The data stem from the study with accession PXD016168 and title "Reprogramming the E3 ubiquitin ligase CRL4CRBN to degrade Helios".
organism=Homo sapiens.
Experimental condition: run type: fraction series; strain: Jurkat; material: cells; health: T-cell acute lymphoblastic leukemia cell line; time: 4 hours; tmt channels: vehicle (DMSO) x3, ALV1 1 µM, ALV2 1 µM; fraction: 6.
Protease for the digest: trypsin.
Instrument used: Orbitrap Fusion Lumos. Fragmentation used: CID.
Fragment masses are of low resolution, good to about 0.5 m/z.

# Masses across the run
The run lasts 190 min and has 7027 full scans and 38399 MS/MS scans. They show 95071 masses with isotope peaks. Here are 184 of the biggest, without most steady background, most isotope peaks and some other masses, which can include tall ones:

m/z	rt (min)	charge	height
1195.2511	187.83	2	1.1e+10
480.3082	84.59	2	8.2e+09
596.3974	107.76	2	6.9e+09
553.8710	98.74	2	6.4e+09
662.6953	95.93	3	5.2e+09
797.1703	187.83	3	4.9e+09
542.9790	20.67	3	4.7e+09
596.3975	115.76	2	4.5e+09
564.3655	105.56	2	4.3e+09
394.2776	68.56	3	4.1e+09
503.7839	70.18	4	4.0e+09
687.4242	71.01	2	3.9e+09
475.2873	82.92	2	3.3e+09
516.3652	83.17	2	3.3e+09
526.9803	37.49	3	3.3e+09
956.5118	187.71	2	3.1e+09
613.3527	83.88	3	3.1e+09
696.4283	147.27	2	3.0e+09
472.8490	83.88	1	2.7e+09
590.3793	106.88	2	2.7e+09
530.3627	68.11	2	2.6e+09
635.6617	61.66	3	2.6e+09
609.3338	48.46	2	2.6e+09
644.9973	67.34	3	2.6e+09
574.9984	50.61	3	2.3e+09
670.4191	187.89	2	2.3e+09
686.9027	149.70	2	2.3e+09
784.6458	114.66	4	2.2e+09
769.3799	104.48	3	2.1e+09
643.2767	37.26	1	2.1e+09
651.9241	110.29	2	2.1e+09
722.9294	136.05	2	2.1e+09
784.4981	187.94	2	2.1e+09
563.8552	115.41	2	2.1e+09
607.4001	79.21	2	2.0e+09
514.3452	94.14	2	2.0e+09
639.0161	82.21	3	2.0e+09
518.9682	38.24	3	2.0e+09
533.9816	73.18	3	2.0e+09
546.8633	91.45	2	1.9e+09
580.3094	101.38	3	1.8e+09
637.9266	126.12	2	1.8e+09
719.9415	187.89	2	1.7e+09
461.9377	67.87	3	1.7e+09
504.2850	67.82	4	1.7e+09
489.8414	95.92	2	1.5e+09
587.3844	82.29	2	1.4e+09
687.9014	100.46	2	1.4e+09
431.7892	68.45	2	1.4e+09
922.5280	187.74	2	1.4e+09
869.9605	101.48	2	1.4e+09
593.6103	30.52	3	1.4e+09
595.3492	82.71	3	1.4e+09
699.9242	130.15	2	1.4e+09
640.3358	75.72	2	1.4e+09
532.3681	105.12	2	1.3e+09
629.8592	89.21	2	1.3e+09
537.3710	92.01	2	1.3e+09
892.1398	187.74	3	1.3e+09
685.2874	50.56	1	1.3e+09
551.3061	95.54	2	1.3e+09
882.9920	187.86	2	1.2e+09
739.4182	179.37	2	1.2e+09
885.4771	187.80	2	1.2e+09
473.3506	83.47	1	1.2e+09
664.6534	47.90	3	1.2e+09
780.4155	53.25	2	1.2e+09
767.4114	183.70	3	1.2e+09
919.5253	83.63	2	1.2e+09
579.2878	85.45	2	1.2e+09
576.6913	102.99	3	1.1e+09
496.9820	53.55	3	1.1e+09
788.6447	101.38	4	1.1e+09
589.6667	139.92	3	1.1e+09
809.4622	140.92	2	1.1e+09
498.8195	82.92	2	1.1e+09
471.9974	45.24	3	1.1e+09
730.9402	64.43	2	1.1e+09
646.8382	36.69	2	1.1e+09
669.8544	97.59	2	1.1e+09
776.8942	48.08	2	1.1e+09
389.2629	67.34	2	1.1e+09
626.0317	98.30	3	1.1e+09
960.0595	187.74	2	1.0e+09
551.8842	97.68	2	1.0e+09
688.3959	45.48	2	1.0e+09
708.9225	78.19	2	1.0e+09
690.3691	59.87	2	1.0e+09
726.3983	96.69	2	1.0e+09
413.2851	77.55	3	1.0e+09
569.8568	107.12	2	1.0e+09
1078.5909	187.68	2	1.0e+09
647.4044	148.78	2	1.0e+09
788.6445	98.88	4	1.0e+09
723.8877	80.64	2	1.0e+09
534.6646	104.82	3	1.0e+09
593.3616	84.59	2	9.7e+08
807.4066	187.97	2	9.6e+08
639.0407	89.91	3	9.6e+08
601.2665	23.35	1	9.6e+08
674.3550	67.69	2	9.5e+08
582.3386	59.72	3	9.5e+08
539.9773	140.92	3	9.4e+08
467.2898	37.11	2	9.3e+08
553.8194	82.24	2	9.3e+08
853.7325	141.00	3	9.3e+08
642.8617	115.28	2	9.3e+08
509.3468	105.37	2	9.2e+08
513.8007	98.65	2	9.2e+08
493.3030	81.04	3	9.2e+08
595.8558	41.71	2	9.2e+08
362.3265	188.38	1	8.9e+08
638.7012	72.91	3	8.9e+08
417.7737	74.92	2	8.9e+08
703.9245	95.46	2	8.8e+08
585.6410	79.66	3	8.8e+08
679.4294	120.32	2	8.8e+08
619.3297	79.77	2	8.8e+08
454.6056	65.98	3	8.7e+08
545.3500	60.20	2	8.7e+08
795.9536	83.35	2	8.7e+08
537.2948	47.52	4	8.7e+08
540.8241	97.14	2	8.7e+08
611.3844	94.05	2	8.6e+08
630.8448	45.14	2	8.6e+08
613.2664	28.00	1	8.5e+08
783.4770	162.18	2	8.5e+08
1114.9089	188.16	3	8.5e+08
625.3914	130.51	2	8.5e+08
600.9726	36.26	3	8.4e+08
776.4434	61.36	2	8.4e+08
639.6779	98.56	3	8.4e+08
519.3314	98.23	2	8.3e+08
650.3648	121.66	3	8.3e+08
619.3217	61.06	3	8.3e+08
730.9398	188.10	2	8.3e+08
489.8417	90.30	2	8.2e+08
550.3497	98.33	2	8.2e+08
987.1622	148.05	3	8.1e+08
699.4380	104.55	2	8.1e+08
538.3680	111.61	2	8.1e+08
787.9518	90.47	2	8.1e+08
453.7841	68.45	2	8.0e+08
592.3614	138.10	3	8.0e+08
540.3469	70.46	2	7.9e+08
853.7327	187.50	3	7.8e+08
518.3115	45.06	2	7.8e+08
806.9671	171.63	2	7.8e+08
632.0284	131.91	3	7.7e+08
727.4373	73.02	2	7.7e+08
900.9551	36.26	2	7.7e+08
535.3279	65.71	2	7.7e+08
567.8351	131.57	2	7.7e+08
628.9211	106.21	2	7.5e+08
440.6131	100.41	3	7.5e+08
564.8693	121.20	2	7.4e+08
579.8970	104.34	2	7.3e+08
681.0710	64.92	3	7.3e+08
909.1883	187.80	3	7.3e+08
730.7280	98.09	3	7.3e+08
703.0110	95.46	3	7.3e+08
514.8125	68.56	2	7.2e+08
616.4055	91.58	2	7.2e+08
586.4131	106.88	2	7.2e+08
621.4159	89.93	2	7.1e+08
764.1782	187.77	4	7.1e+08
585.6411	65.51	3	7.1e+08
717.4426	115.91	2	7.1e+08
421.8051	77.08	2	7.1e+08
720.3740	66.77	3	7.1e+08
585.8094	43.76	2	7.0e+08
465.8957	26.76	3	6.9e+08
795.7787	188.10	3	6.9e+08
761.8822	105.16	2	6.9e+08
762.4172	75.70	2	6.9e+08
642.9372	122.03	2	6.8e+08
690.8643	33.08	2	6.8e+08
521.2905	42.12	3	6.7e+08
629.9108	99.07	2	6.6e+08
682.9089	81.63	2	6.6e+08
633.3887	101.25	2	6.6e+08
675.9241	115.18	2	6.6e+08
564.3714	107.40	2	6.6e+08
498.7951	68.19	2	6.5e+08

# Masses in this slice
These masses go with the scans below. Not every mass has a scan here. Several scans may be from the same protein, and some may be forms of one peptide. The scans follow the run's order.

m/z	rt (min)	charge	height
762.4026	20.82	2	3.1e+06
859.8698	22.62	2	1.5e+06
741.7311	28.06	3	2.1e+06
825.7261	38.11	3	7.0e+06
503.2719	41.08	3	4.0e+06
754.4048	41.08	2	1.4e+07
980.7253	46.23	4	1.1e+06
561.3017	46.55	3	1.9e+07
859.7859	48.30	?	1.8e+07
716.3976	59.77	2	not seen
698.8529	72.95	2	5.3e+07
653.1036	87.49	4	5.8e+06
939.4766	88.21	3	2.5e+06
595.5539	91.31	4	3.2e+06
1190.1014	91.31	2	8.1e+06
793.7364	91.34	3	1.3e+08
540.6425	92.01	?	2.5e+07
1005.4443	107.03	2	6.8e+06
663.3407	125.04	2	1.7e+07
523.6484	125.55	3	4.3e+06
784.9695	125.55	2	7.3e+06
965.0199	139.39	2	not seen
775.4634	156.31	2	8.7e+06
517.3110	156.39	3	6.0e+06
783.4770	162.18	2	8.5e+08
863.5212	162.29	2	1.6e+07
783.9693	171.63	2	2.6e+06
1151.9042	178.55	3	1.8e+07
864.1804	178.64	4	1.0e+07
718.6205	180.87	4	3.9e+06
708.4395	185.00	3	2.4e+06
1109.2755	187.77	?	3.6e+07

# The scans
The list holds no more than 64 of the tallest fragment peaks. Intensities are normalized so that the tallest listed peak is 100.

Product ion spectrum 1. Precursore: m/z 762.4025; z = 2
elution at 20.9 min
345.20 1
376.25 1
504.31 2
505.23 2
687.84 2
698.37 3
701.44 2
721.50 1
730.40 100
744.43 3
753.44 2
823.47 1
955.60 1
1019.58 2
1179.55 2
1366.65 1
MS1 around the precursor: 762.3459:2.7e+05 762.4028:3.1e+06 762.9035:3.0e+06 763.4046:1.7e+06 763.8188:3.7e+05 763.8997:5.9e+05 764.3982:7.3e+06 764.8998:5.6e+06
Candidate: (+229.16)-DC(+57.02)PVTAM(+15.99)QK(+229.16)
Assignment confidence: fairly confident, 90%
Runners-up: none
Explained peaks:
ion	m/z
y1	376.25
y2	504.31
b1	345.20
b2	505.23
b4	701.44

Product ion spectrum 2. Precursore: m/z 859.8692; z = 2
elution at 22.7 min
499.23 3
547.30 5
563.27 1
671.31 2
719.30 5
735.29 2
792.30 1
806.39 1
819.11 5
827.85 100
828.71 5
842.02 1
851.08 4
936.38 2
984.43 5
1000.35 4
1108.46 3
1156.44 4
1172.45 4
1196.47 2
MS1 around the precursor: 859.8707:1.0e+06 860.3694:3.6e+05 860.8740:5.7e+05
Candidate: (+229.16)-MADGDSFNEM(+15.99)NSR
Assignment confidence: fairly confident, 90%
Runners-up: none
Explained peaks:
ion	m/z
y8	1000.35
y10	1172.45
b3	547.30
b5	719.30
b6	806.39
b9	1196.47
b7-NH3	936.38
parent-H2O²⁺	851.08

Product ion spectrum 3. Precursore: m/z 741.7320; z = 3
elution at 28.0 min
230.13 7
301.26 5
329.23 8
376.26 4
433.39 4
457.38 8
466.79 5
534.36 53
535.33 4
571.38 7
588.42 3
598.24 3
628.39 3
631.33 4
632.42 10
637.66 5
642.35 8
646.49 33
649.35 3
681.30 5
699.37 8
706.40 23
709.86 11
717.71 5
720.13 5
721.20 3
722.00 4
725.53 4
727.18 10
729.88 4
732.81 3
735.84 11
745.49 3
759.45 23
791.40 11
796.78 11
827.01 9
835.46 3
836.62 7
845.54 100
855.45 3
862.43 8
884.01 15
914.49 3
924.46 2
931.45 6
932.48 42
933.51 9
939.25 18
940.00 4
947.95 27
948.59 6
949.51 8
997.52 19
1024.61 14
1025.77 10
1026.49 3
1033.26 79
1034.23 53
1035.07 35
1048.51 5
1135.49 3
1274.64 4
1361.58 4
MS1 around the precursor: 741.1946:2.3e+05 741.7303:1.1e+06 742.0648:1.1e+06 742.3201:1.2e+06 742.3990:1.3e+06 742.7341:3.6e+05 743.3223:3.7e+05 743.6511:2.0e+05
Candidate: (+229.16)-VQNAGYSVSRPEGDTGK(+229.16)
Assignment confidence: confident, 99%
Runners-up: none
Explained peaks:
ion	m/z
y1	376.26
y2	433.39
y3	534.36
y4	649.35
y5	706.40
y6	835.46
y7	932.48
y7²⁺	466.79
y9²⁺	588.42
y10	1274.64
y11	1361.58
y13²⁺	791.40
y14²⁺	827.01
y15²⁺	884.01
y16²⁺	947.95
b1	329.23
b2	457.38
b3	571.38
b4	642.35
b5	699.37
b6	862.43
b7	949.51
b8	1048.51
b9	1135.49
b10²⁺	646.49
b12²⁺	759.45
b14²⁺	845.54
b16²⁺	924.46
y4-H2O	631.33
y7-H2O	914.49
y16-H2O²⁺	939.25
b7-H2O	931.45
a1	301.26
y16³⁺ or y4-NH3	632.42
parent-H2O³⁺	735.84
y3 M+1	535.33
y7 M+1	933.51

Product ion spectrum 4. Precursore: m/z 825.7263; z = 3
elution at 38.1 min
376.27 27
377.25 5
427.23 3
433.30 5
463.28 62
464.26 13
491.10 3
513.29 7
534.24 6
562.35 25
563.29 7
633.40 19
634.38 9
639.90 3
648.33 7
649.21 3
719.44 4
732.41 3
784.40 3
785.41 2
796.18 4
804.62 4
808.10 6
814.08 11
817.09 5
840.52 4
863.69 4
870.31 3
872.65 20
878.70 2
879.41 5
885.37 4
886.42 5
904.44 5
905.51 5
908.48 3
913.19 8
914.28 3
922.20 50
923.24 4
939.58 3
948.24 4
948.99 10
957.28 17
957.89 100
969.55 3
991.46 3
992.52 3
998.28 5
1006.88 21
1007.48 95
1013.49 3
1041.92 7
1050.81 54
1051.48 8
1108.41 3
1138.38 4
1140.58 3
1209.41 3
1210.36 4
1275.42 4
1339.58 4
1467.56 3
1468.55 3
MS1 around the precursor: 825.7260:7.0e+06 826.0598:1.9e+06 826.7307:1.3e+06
Candidate: (+229.16)-C(+57.02)GSPSDSSTTEEM(+15.99)EVAVSK(+229.16)
Assignment confidence: confident, 99%
Runners-up: none
Explained peaks:
ion	m/z
y1	376.27
y2	463.28
y3	562.35
y4	633.40
y5	732.41
y14²⁺	879.41
b3	534.24
b9	1108.41
b12	1467.56
b14²⁺	872.65
b15²⁺	922.20
b16²⁺	957.89
b17²⁺	1006.88
b18²⁺	1050.81
y1 M+1	377.25
y2 M+1	464.26
y3 M+1	563.29
y4 M+1	634.38
b12 M+1	1468.55

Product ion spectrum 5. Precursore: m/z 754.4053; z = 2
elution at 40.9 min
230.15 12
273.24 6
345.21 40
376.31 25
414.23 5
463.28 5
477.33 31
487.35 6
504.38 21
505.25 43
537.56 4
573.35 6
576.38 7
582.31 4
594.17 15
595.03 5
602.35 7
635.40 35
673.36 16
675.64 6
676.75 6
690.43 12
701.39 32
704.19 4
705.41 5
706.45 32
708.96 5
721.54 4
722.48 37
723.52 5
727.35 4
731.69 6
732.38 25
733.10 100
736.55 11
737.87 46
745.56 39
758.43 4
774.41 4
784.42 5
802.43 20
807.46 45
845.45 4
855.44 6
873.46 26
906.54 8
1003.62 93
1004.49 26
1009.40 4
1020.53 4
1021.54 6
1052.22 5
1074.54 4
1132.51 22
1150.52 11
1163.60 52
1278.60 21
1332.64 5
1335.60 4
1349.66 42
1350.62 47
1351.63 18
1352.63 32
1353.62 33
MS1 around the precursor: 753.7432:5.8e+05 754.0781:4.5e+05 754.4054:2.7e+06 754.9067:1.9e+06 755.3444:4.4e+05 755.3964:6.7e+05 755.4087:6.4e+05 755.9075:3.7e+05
Compared with scan 1, the neutral mass is about 15.99 Da lighter. Recurring here: that scan's b1, b2, b4, y1 and y2.
Candidate: (+229.16)-DC(+57.02)PVTAMQK(+229.16)
Assignment confidence: confident, 99%
Runners-up: none
Explained peaks:
ion	m/z
y1	376.31
y2	504.38
y3	635.40
y4	706.45
y5	807.46
y6	906.54
y7	1003.62
y8	1163.60
y8²⁺	582.31
b1	345.21
b2	505.25
b3	602.35
b4	701.39
b5	802.43
b6	873.46
b8	1132.51
y8-H2O²⁺	573.35
b5-H2O	784.42
b6-H2O	855.44
a2	477.33
a4	673.36
a5	774.41
a6	845.45
parent-H2O²⁺	745.56

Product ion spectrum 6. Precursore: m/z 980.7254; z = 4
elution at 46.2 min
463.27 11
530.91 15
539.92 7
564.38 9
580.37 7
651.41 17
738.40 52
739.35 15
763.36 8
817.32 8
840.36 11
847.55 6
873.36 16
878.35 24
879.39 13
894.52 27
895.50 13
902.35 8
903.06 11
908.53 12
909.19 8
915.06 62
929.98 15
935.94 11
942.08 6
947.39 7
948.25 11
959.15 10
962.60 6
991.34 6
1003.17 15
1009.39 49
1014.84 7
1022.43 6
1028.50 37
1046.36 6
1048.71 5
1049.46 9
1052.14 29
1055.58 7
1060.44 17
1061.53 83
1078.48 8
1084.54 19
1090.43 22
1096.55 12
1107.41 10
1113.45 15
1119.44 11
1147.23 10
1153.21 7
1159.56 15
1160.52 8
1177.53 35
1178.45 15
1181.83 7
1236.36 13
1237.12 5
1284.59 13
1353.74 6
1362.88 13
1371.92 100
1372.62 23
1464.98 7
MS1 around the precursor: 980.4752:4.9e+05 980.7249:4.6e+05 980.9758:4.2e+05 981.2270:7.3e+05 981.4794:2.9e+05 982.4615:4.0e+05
Candidate: (+229.16)-DDSSEDISVPSSPHTEAIQHSSVSTSN(+0.98)GVSSTSK(+229.16) picked at isotope +1
Assignment confidence: fairly confident, 90%
Runners-up: none
Explained peaks:
ion	m/z
y2	463.27
y3	564.38
y4	651.41
y5	738.40
y7	894.52
y9	1096.55
y11	1284.59
y22²⁺	1236.36
y25²⁺	1371.92
y25³⁺	915.06
y27²⁺	1464.98
y28³⁺	1014.84
b5	763.36
b6	878.35
b7	991.34
b8	1078.48
b9	1177.53
b18²⁺	1049.46
b21³⁺	817.32
b28³⁺	1028.50
b29³⁺	1061.53
b8-H2O	1060.44
b9-H2O	1159.56
y8 or b27³⁺	1009.39
y5 M+1	739.35
b6 M+1	879.39
y7 M+1	895.50
b9-H2O M+1	1160.52
b9 M+1	1178.45

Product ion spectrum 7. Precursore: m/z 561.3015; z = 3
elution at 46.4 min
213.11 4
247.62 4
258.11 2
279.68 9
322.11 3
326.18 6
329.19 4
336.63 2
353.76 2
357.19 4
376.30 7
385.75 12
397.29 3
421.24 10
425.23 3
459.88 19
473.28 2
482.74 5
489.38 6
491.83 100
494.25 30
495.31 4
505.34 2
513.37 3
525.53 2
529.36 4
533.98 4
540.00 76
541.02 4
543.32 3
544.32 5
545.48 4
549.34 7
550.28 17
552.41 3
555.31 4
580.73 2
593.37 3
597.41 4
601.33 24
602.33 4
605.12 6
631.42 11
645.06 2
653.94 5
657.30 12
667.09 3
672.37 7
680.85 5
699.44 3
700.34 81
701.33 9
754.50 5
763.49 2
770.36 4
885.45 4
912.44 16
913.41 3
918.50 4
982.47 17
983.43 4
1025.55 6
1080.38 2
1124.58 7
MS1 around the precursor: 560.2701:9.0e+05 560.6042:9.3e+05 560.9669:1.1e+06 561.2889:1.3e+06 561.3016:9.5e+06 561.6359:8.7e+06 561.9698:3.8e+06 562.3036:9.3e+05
Candidate: (+229.16)-QGEGVPDLVHVM(+15.99)R
Assignment confidence: confident, 99%
Runners-up: none
Explained peaks:
ion	m/z
y2	322.11
y3	421.24
y4²⁺	279.68
y5	657.30
y5²⁺	329.19
y6	770.36
y6²⁺	385.75
y7	885.45
y8	982.47
y8²⁺	491.83
b3	544.32
b4	601.33
b5	700.34
b7	912.44
b8	1025.55
b8²⁺	513.37
b9	1124.58
b10²⁺	631.42
b11²⁺	680.85
b12²⁺	754.50
b2-H2O	397.29
b4 M+1	602.33
b5 M+1	701.33
b7 M+1	913.41
y8 M+1	983.43

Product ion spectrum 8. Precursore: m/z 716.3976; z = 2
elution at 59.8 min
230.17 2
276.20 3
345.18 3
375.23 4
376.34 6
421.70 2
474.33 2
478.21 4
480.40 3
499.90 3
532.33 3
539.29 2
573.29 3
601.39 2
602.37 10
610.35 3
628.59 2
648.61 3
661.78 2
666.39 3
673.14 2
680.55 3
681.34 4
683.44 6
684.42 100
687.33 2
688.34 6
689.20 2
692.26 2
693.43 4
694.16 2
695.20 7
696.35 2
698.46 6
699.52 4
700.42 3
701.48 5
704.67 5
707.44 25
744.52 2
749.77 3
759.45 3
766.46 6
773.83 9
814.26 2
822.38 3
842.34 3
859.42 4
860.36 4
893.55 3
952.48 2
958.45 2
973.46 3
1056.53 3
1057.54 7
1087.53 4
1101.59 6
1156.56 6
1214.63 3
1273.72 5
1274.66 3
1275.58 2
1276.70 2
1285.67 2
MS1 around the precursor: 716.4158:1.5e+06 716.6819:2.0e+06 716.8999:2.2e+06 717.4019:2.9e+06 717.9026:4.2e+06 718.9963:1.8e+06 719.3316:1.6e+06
Candidate: no reliable match

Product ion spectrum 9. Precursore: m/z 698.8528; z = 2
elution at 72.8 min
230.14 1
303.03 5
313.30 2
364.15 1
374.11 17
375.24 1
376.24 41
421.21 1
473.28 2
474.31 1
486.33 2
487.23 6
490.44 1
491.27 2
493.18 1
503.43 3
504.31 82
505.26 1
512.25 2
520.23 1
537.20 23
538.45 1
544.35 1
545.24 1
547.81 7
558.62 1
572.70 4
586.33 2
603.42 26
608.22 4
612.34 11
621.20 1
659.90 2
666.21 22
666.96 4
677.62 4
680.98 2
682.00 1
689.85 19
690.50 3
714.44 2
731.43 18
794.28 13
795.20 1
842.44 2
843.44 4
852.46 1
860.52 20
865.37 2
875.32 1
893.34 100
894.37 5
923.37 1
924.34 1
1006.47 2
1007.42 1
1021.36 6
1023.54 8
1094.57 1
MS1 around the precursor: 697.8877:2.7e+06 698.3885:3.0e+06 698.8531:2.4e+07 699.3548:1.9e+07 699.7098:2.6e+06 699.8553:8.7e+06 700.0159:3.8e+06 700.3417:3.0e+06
Candidate: (+42.01)-MEAYEQVQK(+229.16)
Assignment confidence: confident, 99%
Runners-up: none
Explained peaks:
ion	m/z
y1	376.24
y2	504.31
y3	603.42
y4	731.43
y5	860.52
y6	1023.54
y6²⁺	512.25
y7²⁺	547.81
y8²⁺	612.34
b2	303.03
b3	374.11
b4	537.20
b5	666.21
b6	794.28
b7	893.34
b8	1021.36
y2-H2O	486.33
y2-NH3	487.23
y3-NH3	586.33
y4-NH3	714.44
y5-NH3	843.44
y6-H2O²⁺	503.43
a7	865.37
parent-H2O²⁺	689.85
b3 M+1	375.24
y2 M+1	505.26
b6 M+1	795.20
b7 M+1	894.37

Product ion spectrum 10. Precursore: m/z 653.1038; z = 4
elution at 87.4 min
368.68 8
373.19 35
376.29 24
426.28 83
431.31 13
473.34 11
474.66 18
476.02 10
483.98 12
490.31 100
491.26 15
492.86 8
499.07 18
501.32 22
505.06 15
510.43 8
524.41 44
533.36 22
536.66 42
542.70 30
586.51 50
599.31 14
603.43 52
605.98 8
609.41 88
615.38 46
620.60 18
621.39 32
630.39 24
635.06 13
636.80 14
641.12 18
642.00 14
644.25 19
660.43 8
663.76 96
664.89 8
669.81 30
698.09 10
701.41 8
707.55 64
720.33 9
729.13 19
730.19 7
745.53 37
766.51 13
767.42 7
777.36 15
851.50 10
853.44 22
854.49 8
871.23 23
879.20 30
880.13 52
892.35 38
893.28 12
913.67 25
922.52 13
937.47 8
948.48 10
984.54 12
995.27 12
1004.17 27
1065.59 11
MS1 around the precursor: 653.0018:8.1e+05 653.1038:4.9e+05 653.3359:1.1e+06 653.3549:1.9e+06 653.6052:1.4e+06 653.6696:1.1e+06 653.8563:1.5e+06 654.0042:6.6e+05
Candidate: (+229.16)-QLQHDPAPAHTSIMSYLNK(+229.16)
Assignment confidence: confident, 99%
Runners-up: none
Explained peaks:
ion	m/z
y1	376.29
y2	490.31
y3	603.43
y4	766.51
y5	853.44
y6	984.54
y14²⁺	880.13
y15²⁺	937.47
b3	599.31
b5	851.50
b5²⁺	426.28
b6	948.48
b7²⁺	510.43
b13³⁺	542.70
b14²⁺	879.20
b14³⁺	586.51
b15²⁺	922.52
b15³⁺	615.38
b16²⁺	1004.17
b17³⁺	707.55
y2-NH3	473.34
b15-H2O²⁺	913.67
y2 M+1	491.26
y4 M+1	767.42
y5 M+1	854.49

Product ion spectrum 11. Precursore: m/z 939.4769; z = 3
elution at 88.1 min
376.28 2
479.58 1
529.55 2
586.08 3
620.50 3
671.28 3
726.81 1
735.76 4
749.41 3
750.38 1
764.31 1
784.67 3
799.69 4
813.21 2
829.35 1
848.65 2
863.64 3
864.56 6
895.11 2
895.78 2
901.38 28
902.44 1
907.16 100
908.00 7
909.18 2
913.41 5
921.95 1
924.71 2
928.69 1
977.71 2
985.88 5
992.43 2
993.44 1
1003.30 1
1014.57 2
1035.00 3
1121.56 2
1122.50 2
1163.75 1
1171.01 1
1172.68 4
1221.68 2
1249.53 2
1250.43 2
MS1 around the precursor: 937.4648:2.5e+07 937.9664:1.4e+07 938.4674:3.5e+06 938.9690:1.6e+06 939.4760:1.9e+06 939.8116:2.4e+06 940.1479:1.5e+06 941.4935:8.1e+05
Candidate: (+229.16)-K(+229.16)LEEVLS(+79.97)TEGAEENGNSDK(+229.16)
Assignment confidence: fairly confident, 90%
Runners-up: (+229.16)-K(+229.16)LEEVLST(+79.97)EGAEENGNSDK(+229.16) - doubtful, 10%
The doubt is over which residue is modified.
Explained peaks for the first candidate:
ion	m/z
y1	376.28
y5	749.41
y6	863.64
b5²⁺	529.55
b6²⁺	586.08
b9²⁺	784.67
b10²⁺	813.21
b13²⁺	977.71
b7-H3PO4²⁺	620.50
b8-H3PO4²⁺	671.28
b9-H3PO4²⁺	735.76
b11-H3PO4²⁺	799.69
parent-H3PO4³⁺	907.16
y5 M+1	750.38

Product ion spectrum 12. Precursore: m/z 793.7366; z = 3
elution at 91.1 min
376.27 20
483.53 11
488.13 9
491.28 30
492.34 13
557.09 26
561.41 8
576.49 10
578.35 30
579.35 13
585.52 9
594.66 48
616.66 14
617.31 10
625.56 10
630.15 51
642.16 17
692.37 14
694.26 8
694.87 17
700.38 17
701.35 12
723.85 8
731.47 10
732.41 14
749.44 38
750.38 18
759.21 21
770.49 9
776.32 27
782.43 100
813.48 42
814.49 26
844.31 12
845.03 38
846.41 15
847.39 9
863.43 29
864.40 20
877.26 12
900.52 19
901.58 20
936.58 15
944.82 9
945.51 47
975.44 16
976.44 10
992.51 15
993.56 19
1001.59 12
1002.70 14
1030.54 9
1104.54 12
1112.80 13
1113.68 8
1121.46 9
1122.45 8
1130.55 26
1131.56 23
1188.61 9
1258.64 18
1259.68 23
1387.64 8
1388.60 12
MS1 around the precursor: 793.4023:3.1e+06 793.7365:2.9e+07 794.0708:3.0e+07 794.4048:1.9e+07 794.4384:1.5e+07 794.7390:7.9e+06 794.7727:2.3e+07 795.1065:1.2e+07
Against scan 11, this peptide measures about 437.22 Da lighter. The peaks in common include that scan's y1, y5 and y6. Moved by the same mass, divided by the ion's charge: that scan's b10²⁺ to 594.66 (b9²⁺ here), b13²⁺ to 759.21 (b12²⁺ here).
Candidate: (+229.16)-LEEVLSTEGAEENGNSDK(+229.16)
Assignment confidence: confident, 99%
Runners-up: none
Explained peaks:
ion	m/z
y1	376.27
y2	491.28
y3	578.35
y4	692.37
y5	749.44
y6	863.43
y7	992.51
y8	1121.46
y10²⁺	625.56
b4	700.38
b5	813.48
b6	900.52
b7	1001.59
b8	1130.55
b9²⁺	594.66
b10	1258.64
b10²⁺	630.15
b11	1387.64
b11²⁺	694.26
b12²⁺	759.21
b14²⁺	844.31
b15²⁺	901.58
b17²⁺	1002.70
y5-NH3	732.41
y6-NH3	846.41
y7-NH3	975.44
y8-NH3	1104.54
b9-H2O²⁺	585.52
b17-H2O²⁺	993.56
y12-H2O²⁺ or y5-H2O	731.47
y3 M+1	579.35
y5 M+1	750.38
b5 M+1	814.49
y6-NH3 M+1	847.39
y6 M+1	864.40
y7-NH3 M+1	976.44
b8 M+1	1131.56

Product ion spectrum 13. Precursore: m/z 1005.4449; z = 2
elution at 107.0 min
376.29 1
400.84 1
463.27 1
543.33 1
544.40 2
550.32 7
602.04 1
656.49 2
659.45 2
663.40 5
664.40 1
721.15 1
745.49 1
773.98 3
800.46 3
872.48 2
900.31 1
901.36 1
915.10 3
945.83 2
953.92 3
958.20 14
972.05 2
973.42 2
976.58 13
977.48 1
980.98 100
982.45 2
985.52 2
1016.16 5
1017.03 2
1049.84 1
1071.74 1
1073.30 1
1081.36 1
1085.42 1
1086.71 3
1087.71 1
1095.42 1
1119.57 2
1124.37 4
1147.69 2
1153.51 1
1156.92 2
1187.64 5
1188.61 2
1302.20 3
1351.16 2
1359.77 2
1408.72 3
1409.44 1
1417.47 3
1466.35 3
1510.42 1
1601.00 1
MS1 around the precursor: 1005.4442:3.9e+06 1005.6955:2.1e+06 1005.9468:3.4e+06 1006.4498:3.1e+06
Candidate: unknown

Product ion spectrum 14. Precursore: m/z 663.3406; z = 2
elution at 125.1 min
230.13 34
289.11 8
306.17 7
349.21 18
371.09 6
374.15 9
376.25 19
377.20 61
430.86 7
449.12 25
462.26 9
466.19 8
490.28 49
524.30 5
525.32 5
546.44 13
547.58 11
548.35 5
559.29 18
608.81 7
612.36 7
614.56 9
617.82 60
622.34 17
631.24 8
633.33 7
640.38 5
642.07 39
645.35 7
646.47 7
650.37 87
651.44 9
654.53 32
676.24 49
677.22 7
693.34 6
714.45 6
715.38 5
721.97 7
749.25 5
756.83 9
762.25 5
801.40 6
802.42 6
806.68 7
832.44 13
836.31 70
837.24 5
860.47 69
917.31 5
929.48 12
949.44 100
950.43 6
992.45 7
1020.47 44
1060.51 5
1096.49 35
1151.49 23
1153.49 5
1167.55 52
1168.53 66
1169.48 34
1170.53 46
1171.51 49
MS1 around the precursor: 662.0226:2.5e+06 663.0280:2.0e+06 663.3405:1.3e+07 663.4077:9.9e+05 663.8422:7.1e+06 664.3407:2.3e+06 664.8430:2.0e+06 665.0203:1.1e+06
Candidate: (+229.16)-FLC(+57.02)PLC(+57.02)MR
Assignment confidence: confident, 99%
Runners-up: none
Explained peaks:
ion	m/z
y2	306.17
y3	466.19
y5	676.24
y6	836.31
y7	949.44
b1	377.20
b2	490.28
b3	650.37
b5	860.47
b6	1020.47
b7	1151.49
y2-NH3	289.11
y3-NH3	449.12
b3-NH3	633.33
a1	349.21
a2	462.26
a3	622.34
a5	832.44
a6	992.45
parent-H2O²⁺	654.53
b3 M+1	651.44
y5 M+1	677.22
y6 M+1	837.24
y7 M+1	950.43

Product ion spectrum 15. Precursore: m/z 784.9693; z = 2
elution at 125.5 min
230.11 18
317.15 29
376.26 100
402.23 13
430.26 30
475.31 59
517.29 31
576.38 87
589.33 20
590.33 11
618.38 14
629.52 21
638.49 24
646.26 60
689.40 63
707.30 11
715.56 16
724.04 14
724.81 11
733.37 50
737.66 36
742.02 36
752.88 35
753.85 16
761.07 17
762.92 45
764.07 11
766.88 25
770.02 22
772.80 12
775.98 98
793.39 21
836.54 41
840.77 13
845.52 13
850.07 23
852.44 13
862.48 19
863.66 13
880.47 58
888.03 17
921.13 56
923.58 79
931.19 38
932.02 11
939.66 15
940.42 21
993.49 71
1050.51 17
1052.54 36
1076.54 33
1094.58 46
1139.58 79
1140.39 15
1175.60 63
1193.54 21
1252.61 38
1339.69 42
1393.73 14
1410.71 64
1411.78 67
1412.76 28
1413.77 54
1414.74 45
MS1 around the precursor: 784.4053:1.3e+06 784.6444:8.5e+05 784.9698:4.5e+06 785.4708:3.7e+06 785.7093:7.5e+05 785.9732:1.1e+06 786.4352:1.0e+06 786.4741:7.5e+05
Candidate: (+229.16)-SISESFLTVK(+229.16)
Assignment confidence: confident, 99%
Runners-up: none
Explained peaks:
ion	m/z
y1	376.26
y2	475.31
y3	576.38
y4	689.40
y5	836.54
y6	923.58
y7	1052.54
y8	1139.58
y9	1252.61
b1	317.15
b2	430.26
b3	517.29
b4	646.26
b5	733.37
b6	880.47
b7	993.49
b8	1094.58
b9	1193.54
b6-H2O	862.48
b8-H2O	1076.54
b9-H2O	1175.60
a2	402.23
a4	618.38
a6	852.44
parent-H2O²⁺	775.98
b6-H2O M+1	863.66
y8 M+1	1140.39

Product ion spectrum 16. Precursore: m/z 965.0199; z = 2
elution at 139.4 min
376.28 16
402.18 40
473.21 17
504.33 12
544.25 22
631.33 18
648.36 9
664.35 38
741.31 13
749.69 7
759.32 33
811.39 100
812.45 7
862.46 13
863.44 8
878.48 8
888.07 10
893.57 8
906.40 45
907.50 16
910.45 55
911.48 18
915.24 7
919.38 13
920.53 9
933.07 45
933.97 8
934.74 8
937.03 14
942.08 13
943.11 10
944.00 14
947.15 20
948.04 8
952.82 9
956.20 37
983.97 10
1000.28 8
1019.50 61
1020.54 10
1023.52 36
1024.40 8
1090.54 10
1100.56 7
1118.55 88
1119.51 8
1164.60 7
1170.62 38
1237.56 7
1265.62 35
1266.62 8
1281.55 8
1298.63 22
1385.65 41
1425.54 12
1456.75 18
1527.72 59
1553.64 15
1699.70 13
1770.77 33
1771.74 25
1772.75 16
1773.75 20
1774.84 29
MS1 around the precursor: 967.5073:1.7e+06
Candidate: (+229.16)-GDAASQFLVFC(+57.02)QK(+229.16)
Assignment confidence: confident, 99%
Runners-up: none
Explained peaks:
ion	m/z
y1	376.28
y2	504.33
y3	664.35
y4	811.39
y5	910.45
y6	1023.52
y7	1170.62
y8	1298.63
y9	1385.65
y10	1456.75
y11	1527.72
b2	402.18
b3	473.21
b4	544.25
b5	631.33
b6	759.32
b7	906.40
b8	1019.50
b9	1118.55
b10	1265.62
b11	1425.54
b12	1553.64
y5-NH3	893.57
y8-NH3	1281.55
b6-H2O	741.31
b9-H2O	1100.56
a9	1090.54
a10	1237.56
parent-H2O²⁺	956.20
y4 M+1	812.45
b7 M+1	907.50
y5 M+1	911.48
b8 M+1	1020.54
y6 M+1	1024.40
b9 M+1	1119.51
b10 M+1	1266.62

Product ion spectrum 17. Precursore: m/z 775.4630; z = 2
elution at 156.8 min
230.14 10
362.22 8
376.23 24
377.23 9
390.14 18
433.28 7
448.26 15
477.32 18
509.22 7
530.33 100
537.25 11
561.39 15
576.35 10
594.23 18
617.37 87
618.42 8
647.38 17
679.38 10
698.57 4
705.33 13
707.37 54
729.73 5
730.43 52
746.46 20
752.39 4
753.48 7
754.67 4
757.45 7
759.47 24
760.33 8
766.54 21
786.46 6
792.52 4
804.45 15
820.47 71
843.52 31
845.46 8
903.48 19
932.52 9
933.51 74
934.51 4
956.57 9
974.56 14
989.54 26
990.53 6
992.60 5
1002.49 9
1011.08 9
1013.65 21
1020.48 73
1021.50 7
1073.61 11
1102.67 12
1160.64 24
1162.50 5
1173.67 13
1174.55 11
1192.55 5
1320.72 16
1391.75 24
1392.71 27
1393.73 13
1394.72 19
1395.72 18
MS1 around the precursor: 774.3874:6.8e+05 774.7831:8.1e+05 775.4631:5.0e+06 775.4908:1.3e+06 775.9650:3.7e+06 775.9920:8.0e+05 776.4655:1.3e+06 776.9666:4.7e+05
Candidate: (+229.16)-C(+57.02)FGLLLSPGK(+229.16)
Assignment confidence: confident, 99%
Runners-up: none
Explained peaks:
ion	m/z
y1	376.23
y2	433.28
y3	530.33
y4	617.37
y5	730.43
y6	843.52
y7	956.57
y8	1013.65
y9	1160.64
b1	390.14
b2	537.25
b3	594.23
b4	707.37
b5	820.47
b6	933.51
b7	1020.48
b3-H2O	576.35
b7-H2O	1002.49
a1	362.22
a2	509.22
a4	679.38
a5	792.52
a7	992.60
parent-H2O²⁺	766.54
y4 M+1	618.42
b6 M+1	934.51
b7 M+1	1021.50

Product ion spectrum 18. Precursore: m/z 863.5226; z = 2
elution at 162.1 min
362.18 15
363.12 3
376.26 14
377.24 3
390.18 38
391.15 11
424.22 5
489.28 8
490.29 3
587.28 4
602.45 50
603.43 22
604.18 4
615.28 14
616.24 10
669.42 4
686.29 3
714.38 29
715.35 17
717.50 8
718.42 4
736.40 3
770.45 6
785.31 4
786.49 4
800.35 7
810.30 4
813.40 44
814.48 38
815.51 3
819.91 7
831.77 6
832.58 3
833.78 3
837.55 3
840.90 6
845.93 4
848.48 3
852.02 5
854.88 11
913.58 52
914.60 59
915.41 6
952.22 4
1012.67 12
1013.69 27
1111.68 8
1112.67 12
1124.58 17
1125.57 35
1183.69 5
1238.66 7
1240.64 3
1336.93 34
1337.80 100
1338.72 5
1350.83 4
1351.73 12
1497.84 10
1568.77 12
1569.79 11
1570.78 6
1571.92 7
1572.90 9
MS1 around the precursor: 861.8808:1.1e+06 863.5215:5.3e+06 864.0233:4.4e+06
Candidate: (+229.16)-C(+57.02)PGAVVPVDLLK(+229.16)
Assignment confidence: confident, 99%
Runners-up: none
Explained peaks:
ion	m/z
y1	376.26
y2	489.28
y3	602.45
y4	717.50
y6	913.58
y7	1012.67
y8	1111.68
y11	1336.93
b1	390.18
b4	615.28
b5	714.38
b6	813.40
b9	1124.58
b11	1350.83
a1	362.18
a4	587.28
a5	686.29
y1 M+1	377.24
b1 M+1	391.15
y2 M+1	490.29
y3 M+1	603.43
b5 M+1	715.35
y4 M+1	718.42

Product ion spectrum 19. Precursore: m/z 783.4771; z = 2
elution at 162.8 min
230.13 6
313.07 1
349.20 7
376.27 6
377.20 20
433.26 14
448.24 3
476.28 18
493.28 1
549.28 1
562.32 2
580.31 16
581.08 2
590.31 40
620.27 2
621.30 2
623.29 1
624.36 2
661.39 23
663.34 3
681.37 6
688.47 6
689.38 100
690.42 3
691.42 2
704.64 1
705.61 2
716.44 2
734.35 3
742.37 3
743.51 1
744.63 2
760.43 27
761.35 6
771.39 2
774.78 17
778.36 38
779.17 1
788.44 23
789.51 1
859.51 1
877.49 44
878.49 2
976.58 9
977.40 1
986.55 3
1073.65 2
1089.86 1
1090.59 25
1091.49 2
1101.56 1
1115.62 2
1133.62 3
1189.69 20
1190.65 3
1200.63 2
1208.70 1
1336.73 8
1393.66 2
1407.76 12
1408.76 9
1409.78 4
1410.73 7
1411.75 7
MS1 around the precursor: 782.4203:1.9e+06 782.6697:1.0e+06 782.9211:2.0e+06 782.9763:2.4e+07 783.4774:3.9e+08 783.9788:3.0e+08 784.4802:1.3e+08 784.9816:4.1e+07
Candidate: (+229.16)-FVNVVPTFGK(+229.16)
Assignment confidence: confident, 99%
Runners-up: none
Explained peaks:
ion	m/z
y1	376.27
y2	433.26
y3	580.31
y4	681.37
y5	778.36
y6	877.49
y7	976.58
y8	1090.59
y9	1189.69
b1	377.20
b2	476.28
b3	590.31
b4	689.38
b5	788.44
b7	986.55
b8	1133.62
b9	1190.65
y4-H2O	663.34
y6-H2O	859.51
y8-NH3	1073.65
b8-H2O	1115.62
a1	349.20
a2	448.24
a4	661.39
y5-H2O or a5	760.43
b4 M+1	690.42
y5 M+1	779.17
b5 M+1	789.51
y6 M+1	878.49
y7 M+1	977.40
y8 M+1	1091.49

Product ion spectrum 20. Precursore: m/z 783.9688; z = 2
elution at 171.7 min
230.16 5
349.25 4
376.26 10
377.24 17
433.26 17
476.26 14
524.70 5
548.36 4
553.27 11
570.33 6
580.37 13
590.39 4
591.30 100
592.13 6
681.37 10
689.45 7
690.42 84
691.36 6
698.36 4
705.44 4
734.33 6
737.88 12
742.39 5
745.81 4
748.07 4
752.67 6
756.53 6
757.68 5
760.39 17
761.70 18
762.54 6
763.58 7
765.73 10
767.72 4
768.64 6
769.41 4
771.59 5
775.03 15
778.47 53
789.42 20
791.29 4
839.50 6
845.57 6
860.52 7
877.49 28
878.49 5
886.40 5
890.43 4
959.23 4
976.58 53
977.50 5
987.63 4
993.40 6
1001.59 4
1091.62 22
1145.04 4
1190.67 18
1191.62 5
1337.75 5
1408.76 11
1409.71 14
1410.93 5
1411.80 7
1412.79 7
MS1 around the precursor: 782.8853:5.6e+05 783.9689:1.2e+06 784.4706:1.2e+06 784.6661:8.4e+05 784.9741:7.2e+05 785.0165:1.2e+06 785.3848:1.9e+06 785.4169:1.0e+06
Compared with scan 19, this peptide measures about 0.98 Da heavier. Recurring here: that scan's b2, y1, y2, y3, y4, y5, y6 and y7.
Candidate: (+229.16)-FVN(+0.98)VVPTFGK(+229.16)
Assignment confidence: confident, 98%
Runners-up: none
Explained peaks:
ion	m/z
y1	376.26
y2	433.26
y3	580.37
y4	681.37
y5	778.47
y6	877.49
y7	976.58
y8	1091.62
y9	1190.67
b1	377.24
b2	476.26
b3	591.30
b4	690.42
b5	789.42
b6	886.40
b7	987.63
b9	1191.62
y5-H2O	760.39
y6-NH3	860.52
b5-H2O	771.59
a1	349.25
parent-H2O²⁺	775.03
b3 M+1	592.13
b4 M+1	691.36
y6 M+1	878.49
y7 M+1	977.50

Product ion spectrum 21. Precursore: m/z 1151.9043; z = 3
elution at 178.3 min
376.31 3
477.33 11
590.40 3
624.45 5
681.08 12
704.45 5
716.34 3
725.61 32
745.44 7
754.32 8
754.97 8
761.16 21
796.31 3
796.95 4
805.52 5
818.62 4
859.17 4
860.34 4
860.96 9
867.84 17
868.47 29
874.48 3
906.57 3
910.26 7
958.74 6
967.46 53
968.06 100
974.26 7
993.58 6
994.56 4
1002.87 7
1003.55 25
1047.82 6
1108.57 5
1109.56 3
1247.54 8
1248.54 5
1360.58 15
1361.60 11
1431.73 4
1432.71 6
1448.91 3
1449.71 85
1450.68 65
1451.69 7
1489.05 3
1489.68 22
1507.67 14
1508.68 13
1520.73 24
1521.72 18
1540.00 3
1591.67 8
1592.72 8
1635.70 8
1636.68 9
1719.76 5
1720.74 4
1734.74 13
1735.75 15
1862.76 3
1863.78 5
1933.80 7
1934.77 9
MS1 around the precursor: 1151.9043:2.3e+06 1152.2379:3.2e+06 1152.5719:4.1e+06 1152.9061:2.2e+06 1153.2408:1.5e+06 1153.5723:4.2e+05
Candidate: (+229.16)-ETWVEEDELFQVQAAPDEDSTTNITK(+229.16)
Assignment confidence: confident, 99%
Runners-up: none
Explained peaks:
ion	m/z
y1	376.31
y2	477.33
y3	590.40
y4	704.45
y5	805.52
y6	906.57
y7	993.58
y8	1108.57
y11	1449.71
y11²⁺	725.61
y12	1520.73
y12²⁺	761.16
y13	1591.67
y13²⁺	796.31
y14	1719.76
y14²⁺	860.34
y16²⁺	974.26
b4	745.44
b5	874.48
b6	1003.55
b8	1247.54
b9	1360.58
b9²⁺	681.08
b10	1507.67
b11	1635.70
b12	1734.74
b12²⁺	867.84
b13	1862.76
b14	1933.80
b14²⁺	967.46
b15²⁺	1002.87
y11-H2O	1431.73
b10-H2O or b24²⁺	1489.68
y7 M+1	994.56
y8 M+1	1109.56
b8 M+1	1248.54
b9 M+1	1361.60
y11 M+1	1450.68
b10 M+1	1508.68
y12 M+1	1521.72
y13 M+1	1592.72
b11 M+1	1636.68
y14 M+1	1720.74
b12 M+1	1735.75
b14 M+1	1934.77

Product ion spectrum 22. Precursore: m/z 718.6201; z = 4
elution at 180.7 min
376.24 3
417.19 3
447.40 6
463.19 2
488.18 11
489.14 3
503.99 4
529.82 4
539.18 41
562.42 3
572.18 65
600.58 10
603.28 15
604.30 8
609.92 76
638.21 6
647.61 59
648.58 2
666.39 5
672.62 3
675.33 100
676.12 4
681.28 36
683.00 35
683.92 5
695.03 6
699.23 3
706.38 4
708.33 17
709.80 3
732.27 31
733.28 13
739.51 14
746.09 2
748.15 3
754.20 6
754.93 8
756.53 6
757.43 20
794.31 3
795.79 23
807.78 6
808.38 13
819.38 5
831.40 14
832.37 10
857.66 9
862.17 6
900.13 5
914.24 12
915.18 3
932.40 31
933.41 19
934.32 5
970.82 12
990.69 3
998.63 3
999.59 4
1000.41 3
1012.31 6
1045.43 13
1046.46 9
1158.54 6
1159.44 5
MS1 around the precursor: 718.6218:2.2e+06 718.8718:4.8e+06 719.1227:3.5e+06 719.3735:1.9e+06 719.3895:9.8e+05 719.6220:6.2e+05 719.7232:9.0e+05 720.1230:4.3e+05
Candidate: (+229.16)-PNWEHLNEDLHVLITVEDAQNR
Assignment confidence: confident, 99%
Runners-up: none
Explained peaks:
ion	m/z
y3	417.19
y4	488.18
y5	603.28
y6	732.27
y7	831.40
y8	932.40
y9	1045.43
y10	1158.54
b9²⁺	683.00
b10²⁺	739.51
b11²⁺	808.38
b11³⁺	539.18
b12²⁺	857.66
b12³⁺	572.18
b13²⁺	914.24
b13³⁺	609.92
b14²⁺	970.82
b14³⁺	647.61
b15³⁺	681.28
y4 M+1	489.14
y5 M+1	604.30
y6 M+1	733.28
y9 M+1	1046.46
y10 M+1	1159.44

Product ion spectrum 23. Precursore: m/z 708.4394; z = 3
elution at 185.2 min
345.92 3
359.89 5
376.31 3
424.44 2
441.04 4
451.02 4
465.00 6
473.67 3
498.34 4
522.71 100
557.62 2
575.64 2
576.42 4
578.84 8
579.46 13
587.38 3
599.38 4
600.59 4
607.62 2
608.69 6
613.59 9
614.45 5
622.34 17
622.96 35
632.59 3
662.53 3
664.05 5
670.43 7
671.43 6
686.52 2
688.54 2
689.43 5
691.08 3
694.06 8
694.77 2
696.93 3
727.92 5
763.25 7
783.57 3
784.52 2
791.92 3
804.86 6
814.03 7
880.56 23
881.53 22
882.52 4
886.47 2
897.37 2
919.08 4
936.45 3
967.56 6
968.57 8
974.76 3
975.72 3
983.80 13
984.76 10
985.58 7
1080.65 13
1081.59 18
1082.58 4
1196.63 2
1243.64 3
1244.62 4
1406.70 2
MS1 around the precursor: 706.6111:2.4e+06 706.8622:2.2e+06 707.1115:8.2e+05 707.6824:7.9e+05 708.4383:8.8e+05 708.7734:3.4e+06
Candidate: (+229.16)-K(+229.16)MPLDLSPLATPIIR
Assignment confidence: confident, 99%
Runners-up: none
Explained peaks:
ion	m/z
y4	498.34
y5	599.38
y6	670.43
y7	783.57
y8	880.56
y8²⁺	441.04
y9	967.56
y10	1080.65
b1	587.38
b5²⁺	522.71
b6²⁺	578.84
b7	1243.64
b7²⁺	622.34
b7-H2O²⁺	613.59
y7 M+1	784.52

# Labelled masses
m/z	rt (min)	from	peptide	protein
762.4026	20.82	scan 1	(+229.16)-DC(+57.02)PVTAM(+15.99)QK(+229.16)	ATF2
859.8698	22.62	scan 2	(+229.16)-MADGDSFNEM(+15.99)NSR	ARMC1
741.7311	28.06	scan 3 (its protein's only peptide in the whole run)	(+229.16)-VQNAGYSVSRPEGDTGK(+229.16)	B4GALT5 (rests on one peptide)
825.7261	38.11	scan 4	(+229.16)-C(+57.02)GSPSDSSTTEEM(+15.99)EVAVSK(+229.16)	AKT2
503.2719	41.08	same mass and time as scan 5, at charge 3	(+229.16)-DC(+57.02)PVTAMQK(+229.16)	ATF2
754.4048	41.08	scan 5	(+229.16)-DC(+57.02)PVTAMQK(+229.16)	ATF2
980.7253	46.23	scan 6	(+229.16)-DDSSEDISVPSSPHTEAIQHSSVSTSN(+0.98)GVSSTSK(+229.16) picked at isotope +1	ATF2
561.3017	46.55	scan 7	(+229.16)-QGEGVPDLVHVM(+15.99)R	PPM1A
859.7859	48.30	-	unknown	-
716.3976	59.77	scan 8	unknown	-
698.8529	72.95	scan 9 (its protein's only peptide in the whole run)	(+42.01)-MEAYEQVQK(+229.16)	FAM32A (rests on one peptide)
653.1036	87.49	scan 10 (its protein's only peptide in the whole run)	(+229.16)-QLQHDPAPAHTSIMSYLNK(+229.16)	CCDC14 (rests on one peptide)
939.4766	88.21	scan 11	(+229.16)-K(+229.16)LEEVLS(+79.97)TEGAEENGNSDK(+229.16) (site uncertain)	PPM1G
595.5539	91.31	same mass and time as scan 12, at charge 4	(+229.16)-LEEVLSTEGAEENGNSDK(+229.16)	PPM1G
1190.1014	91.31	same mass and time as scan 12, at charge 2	(+229.16)-LEEVLSTEGAEENGNSDK(+229.16)	PPM1G
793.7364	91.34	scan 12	(+229.16)-LEEVLSTEGAEENGNSDK(+229.16)	PPM1G
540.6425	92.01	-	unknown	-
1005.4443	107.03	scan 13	unknown	-
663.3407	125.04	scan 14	(+229.16)-FLC(+57.02)PLC(+57.02)MR	KDM5C (or a close relative)
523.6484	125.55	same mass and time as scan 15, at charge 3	(+229.16)-SISESFLTVK(+229.16)	SSH2
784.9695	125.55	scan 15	(+229.16)-SISESFLTVK(+229.16)	SSH2
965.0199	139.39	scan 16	(+229.16)-GDAASQFLVFC(+57.02)QK(+229.16)	NSD2
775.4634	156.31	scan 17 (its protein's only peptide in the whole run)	(+229.16)-C(+57.02)FGLLLSPGK(+229.16)	RABGAP1 (rests on one peptide)
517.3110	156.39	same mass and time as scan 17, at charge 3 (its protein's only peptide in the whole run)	(+229.16)-C(+57.02)FGLLLSPGK(+229.16)	RABGAP1 (rests on one peptide)
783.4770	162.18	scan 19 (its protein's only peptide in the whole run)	(+229.16)-FVNVVPTFGK(+229.16)	FAU (rests on one peptide)
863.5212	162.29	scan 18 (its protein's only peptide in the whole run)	(+229.16)-C(+57.02)PGAVVPVDLLK(+229.16)	FAM120C (rests on one peptide)
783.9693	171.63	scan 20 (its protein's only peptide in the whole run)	(+229.16)-FVN(+0.98)VVPTFGK(+229.16)	FAU (rests on one peptide)
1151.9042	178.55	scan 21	(+229.16)-ETWVEEDELFQVQAAPDEDSTTNITK(+229.16)	TERF2
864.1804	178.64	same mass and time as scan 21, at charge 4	(+229.16)-ETWVEEDELFQVQAAPDEDSTTNITK(+229.16)	TERF2
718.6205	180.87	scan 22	(+229.16)-PNWEHLNEDLHVLITVEDAQNR	QKI
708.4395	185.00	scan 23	(+229.16)-K(+229.16)MPLDLSPLATPIIR	ATF2
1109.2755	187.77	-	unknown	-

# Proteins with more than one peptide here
- Scans 1, 5, 6 and 23: 3 peptides of Cyclic AMP-dependent transcription factor ATF-2 (ATF2, P15336). These scans cover residues 106-120, 417-425 and 435-468 of its 505 residues.
- Scans 11 and 12: 2 peptides of Protein phosphatase 1G (PPM1G, O15355). These scans cover residues 521-539 of its 546 residues.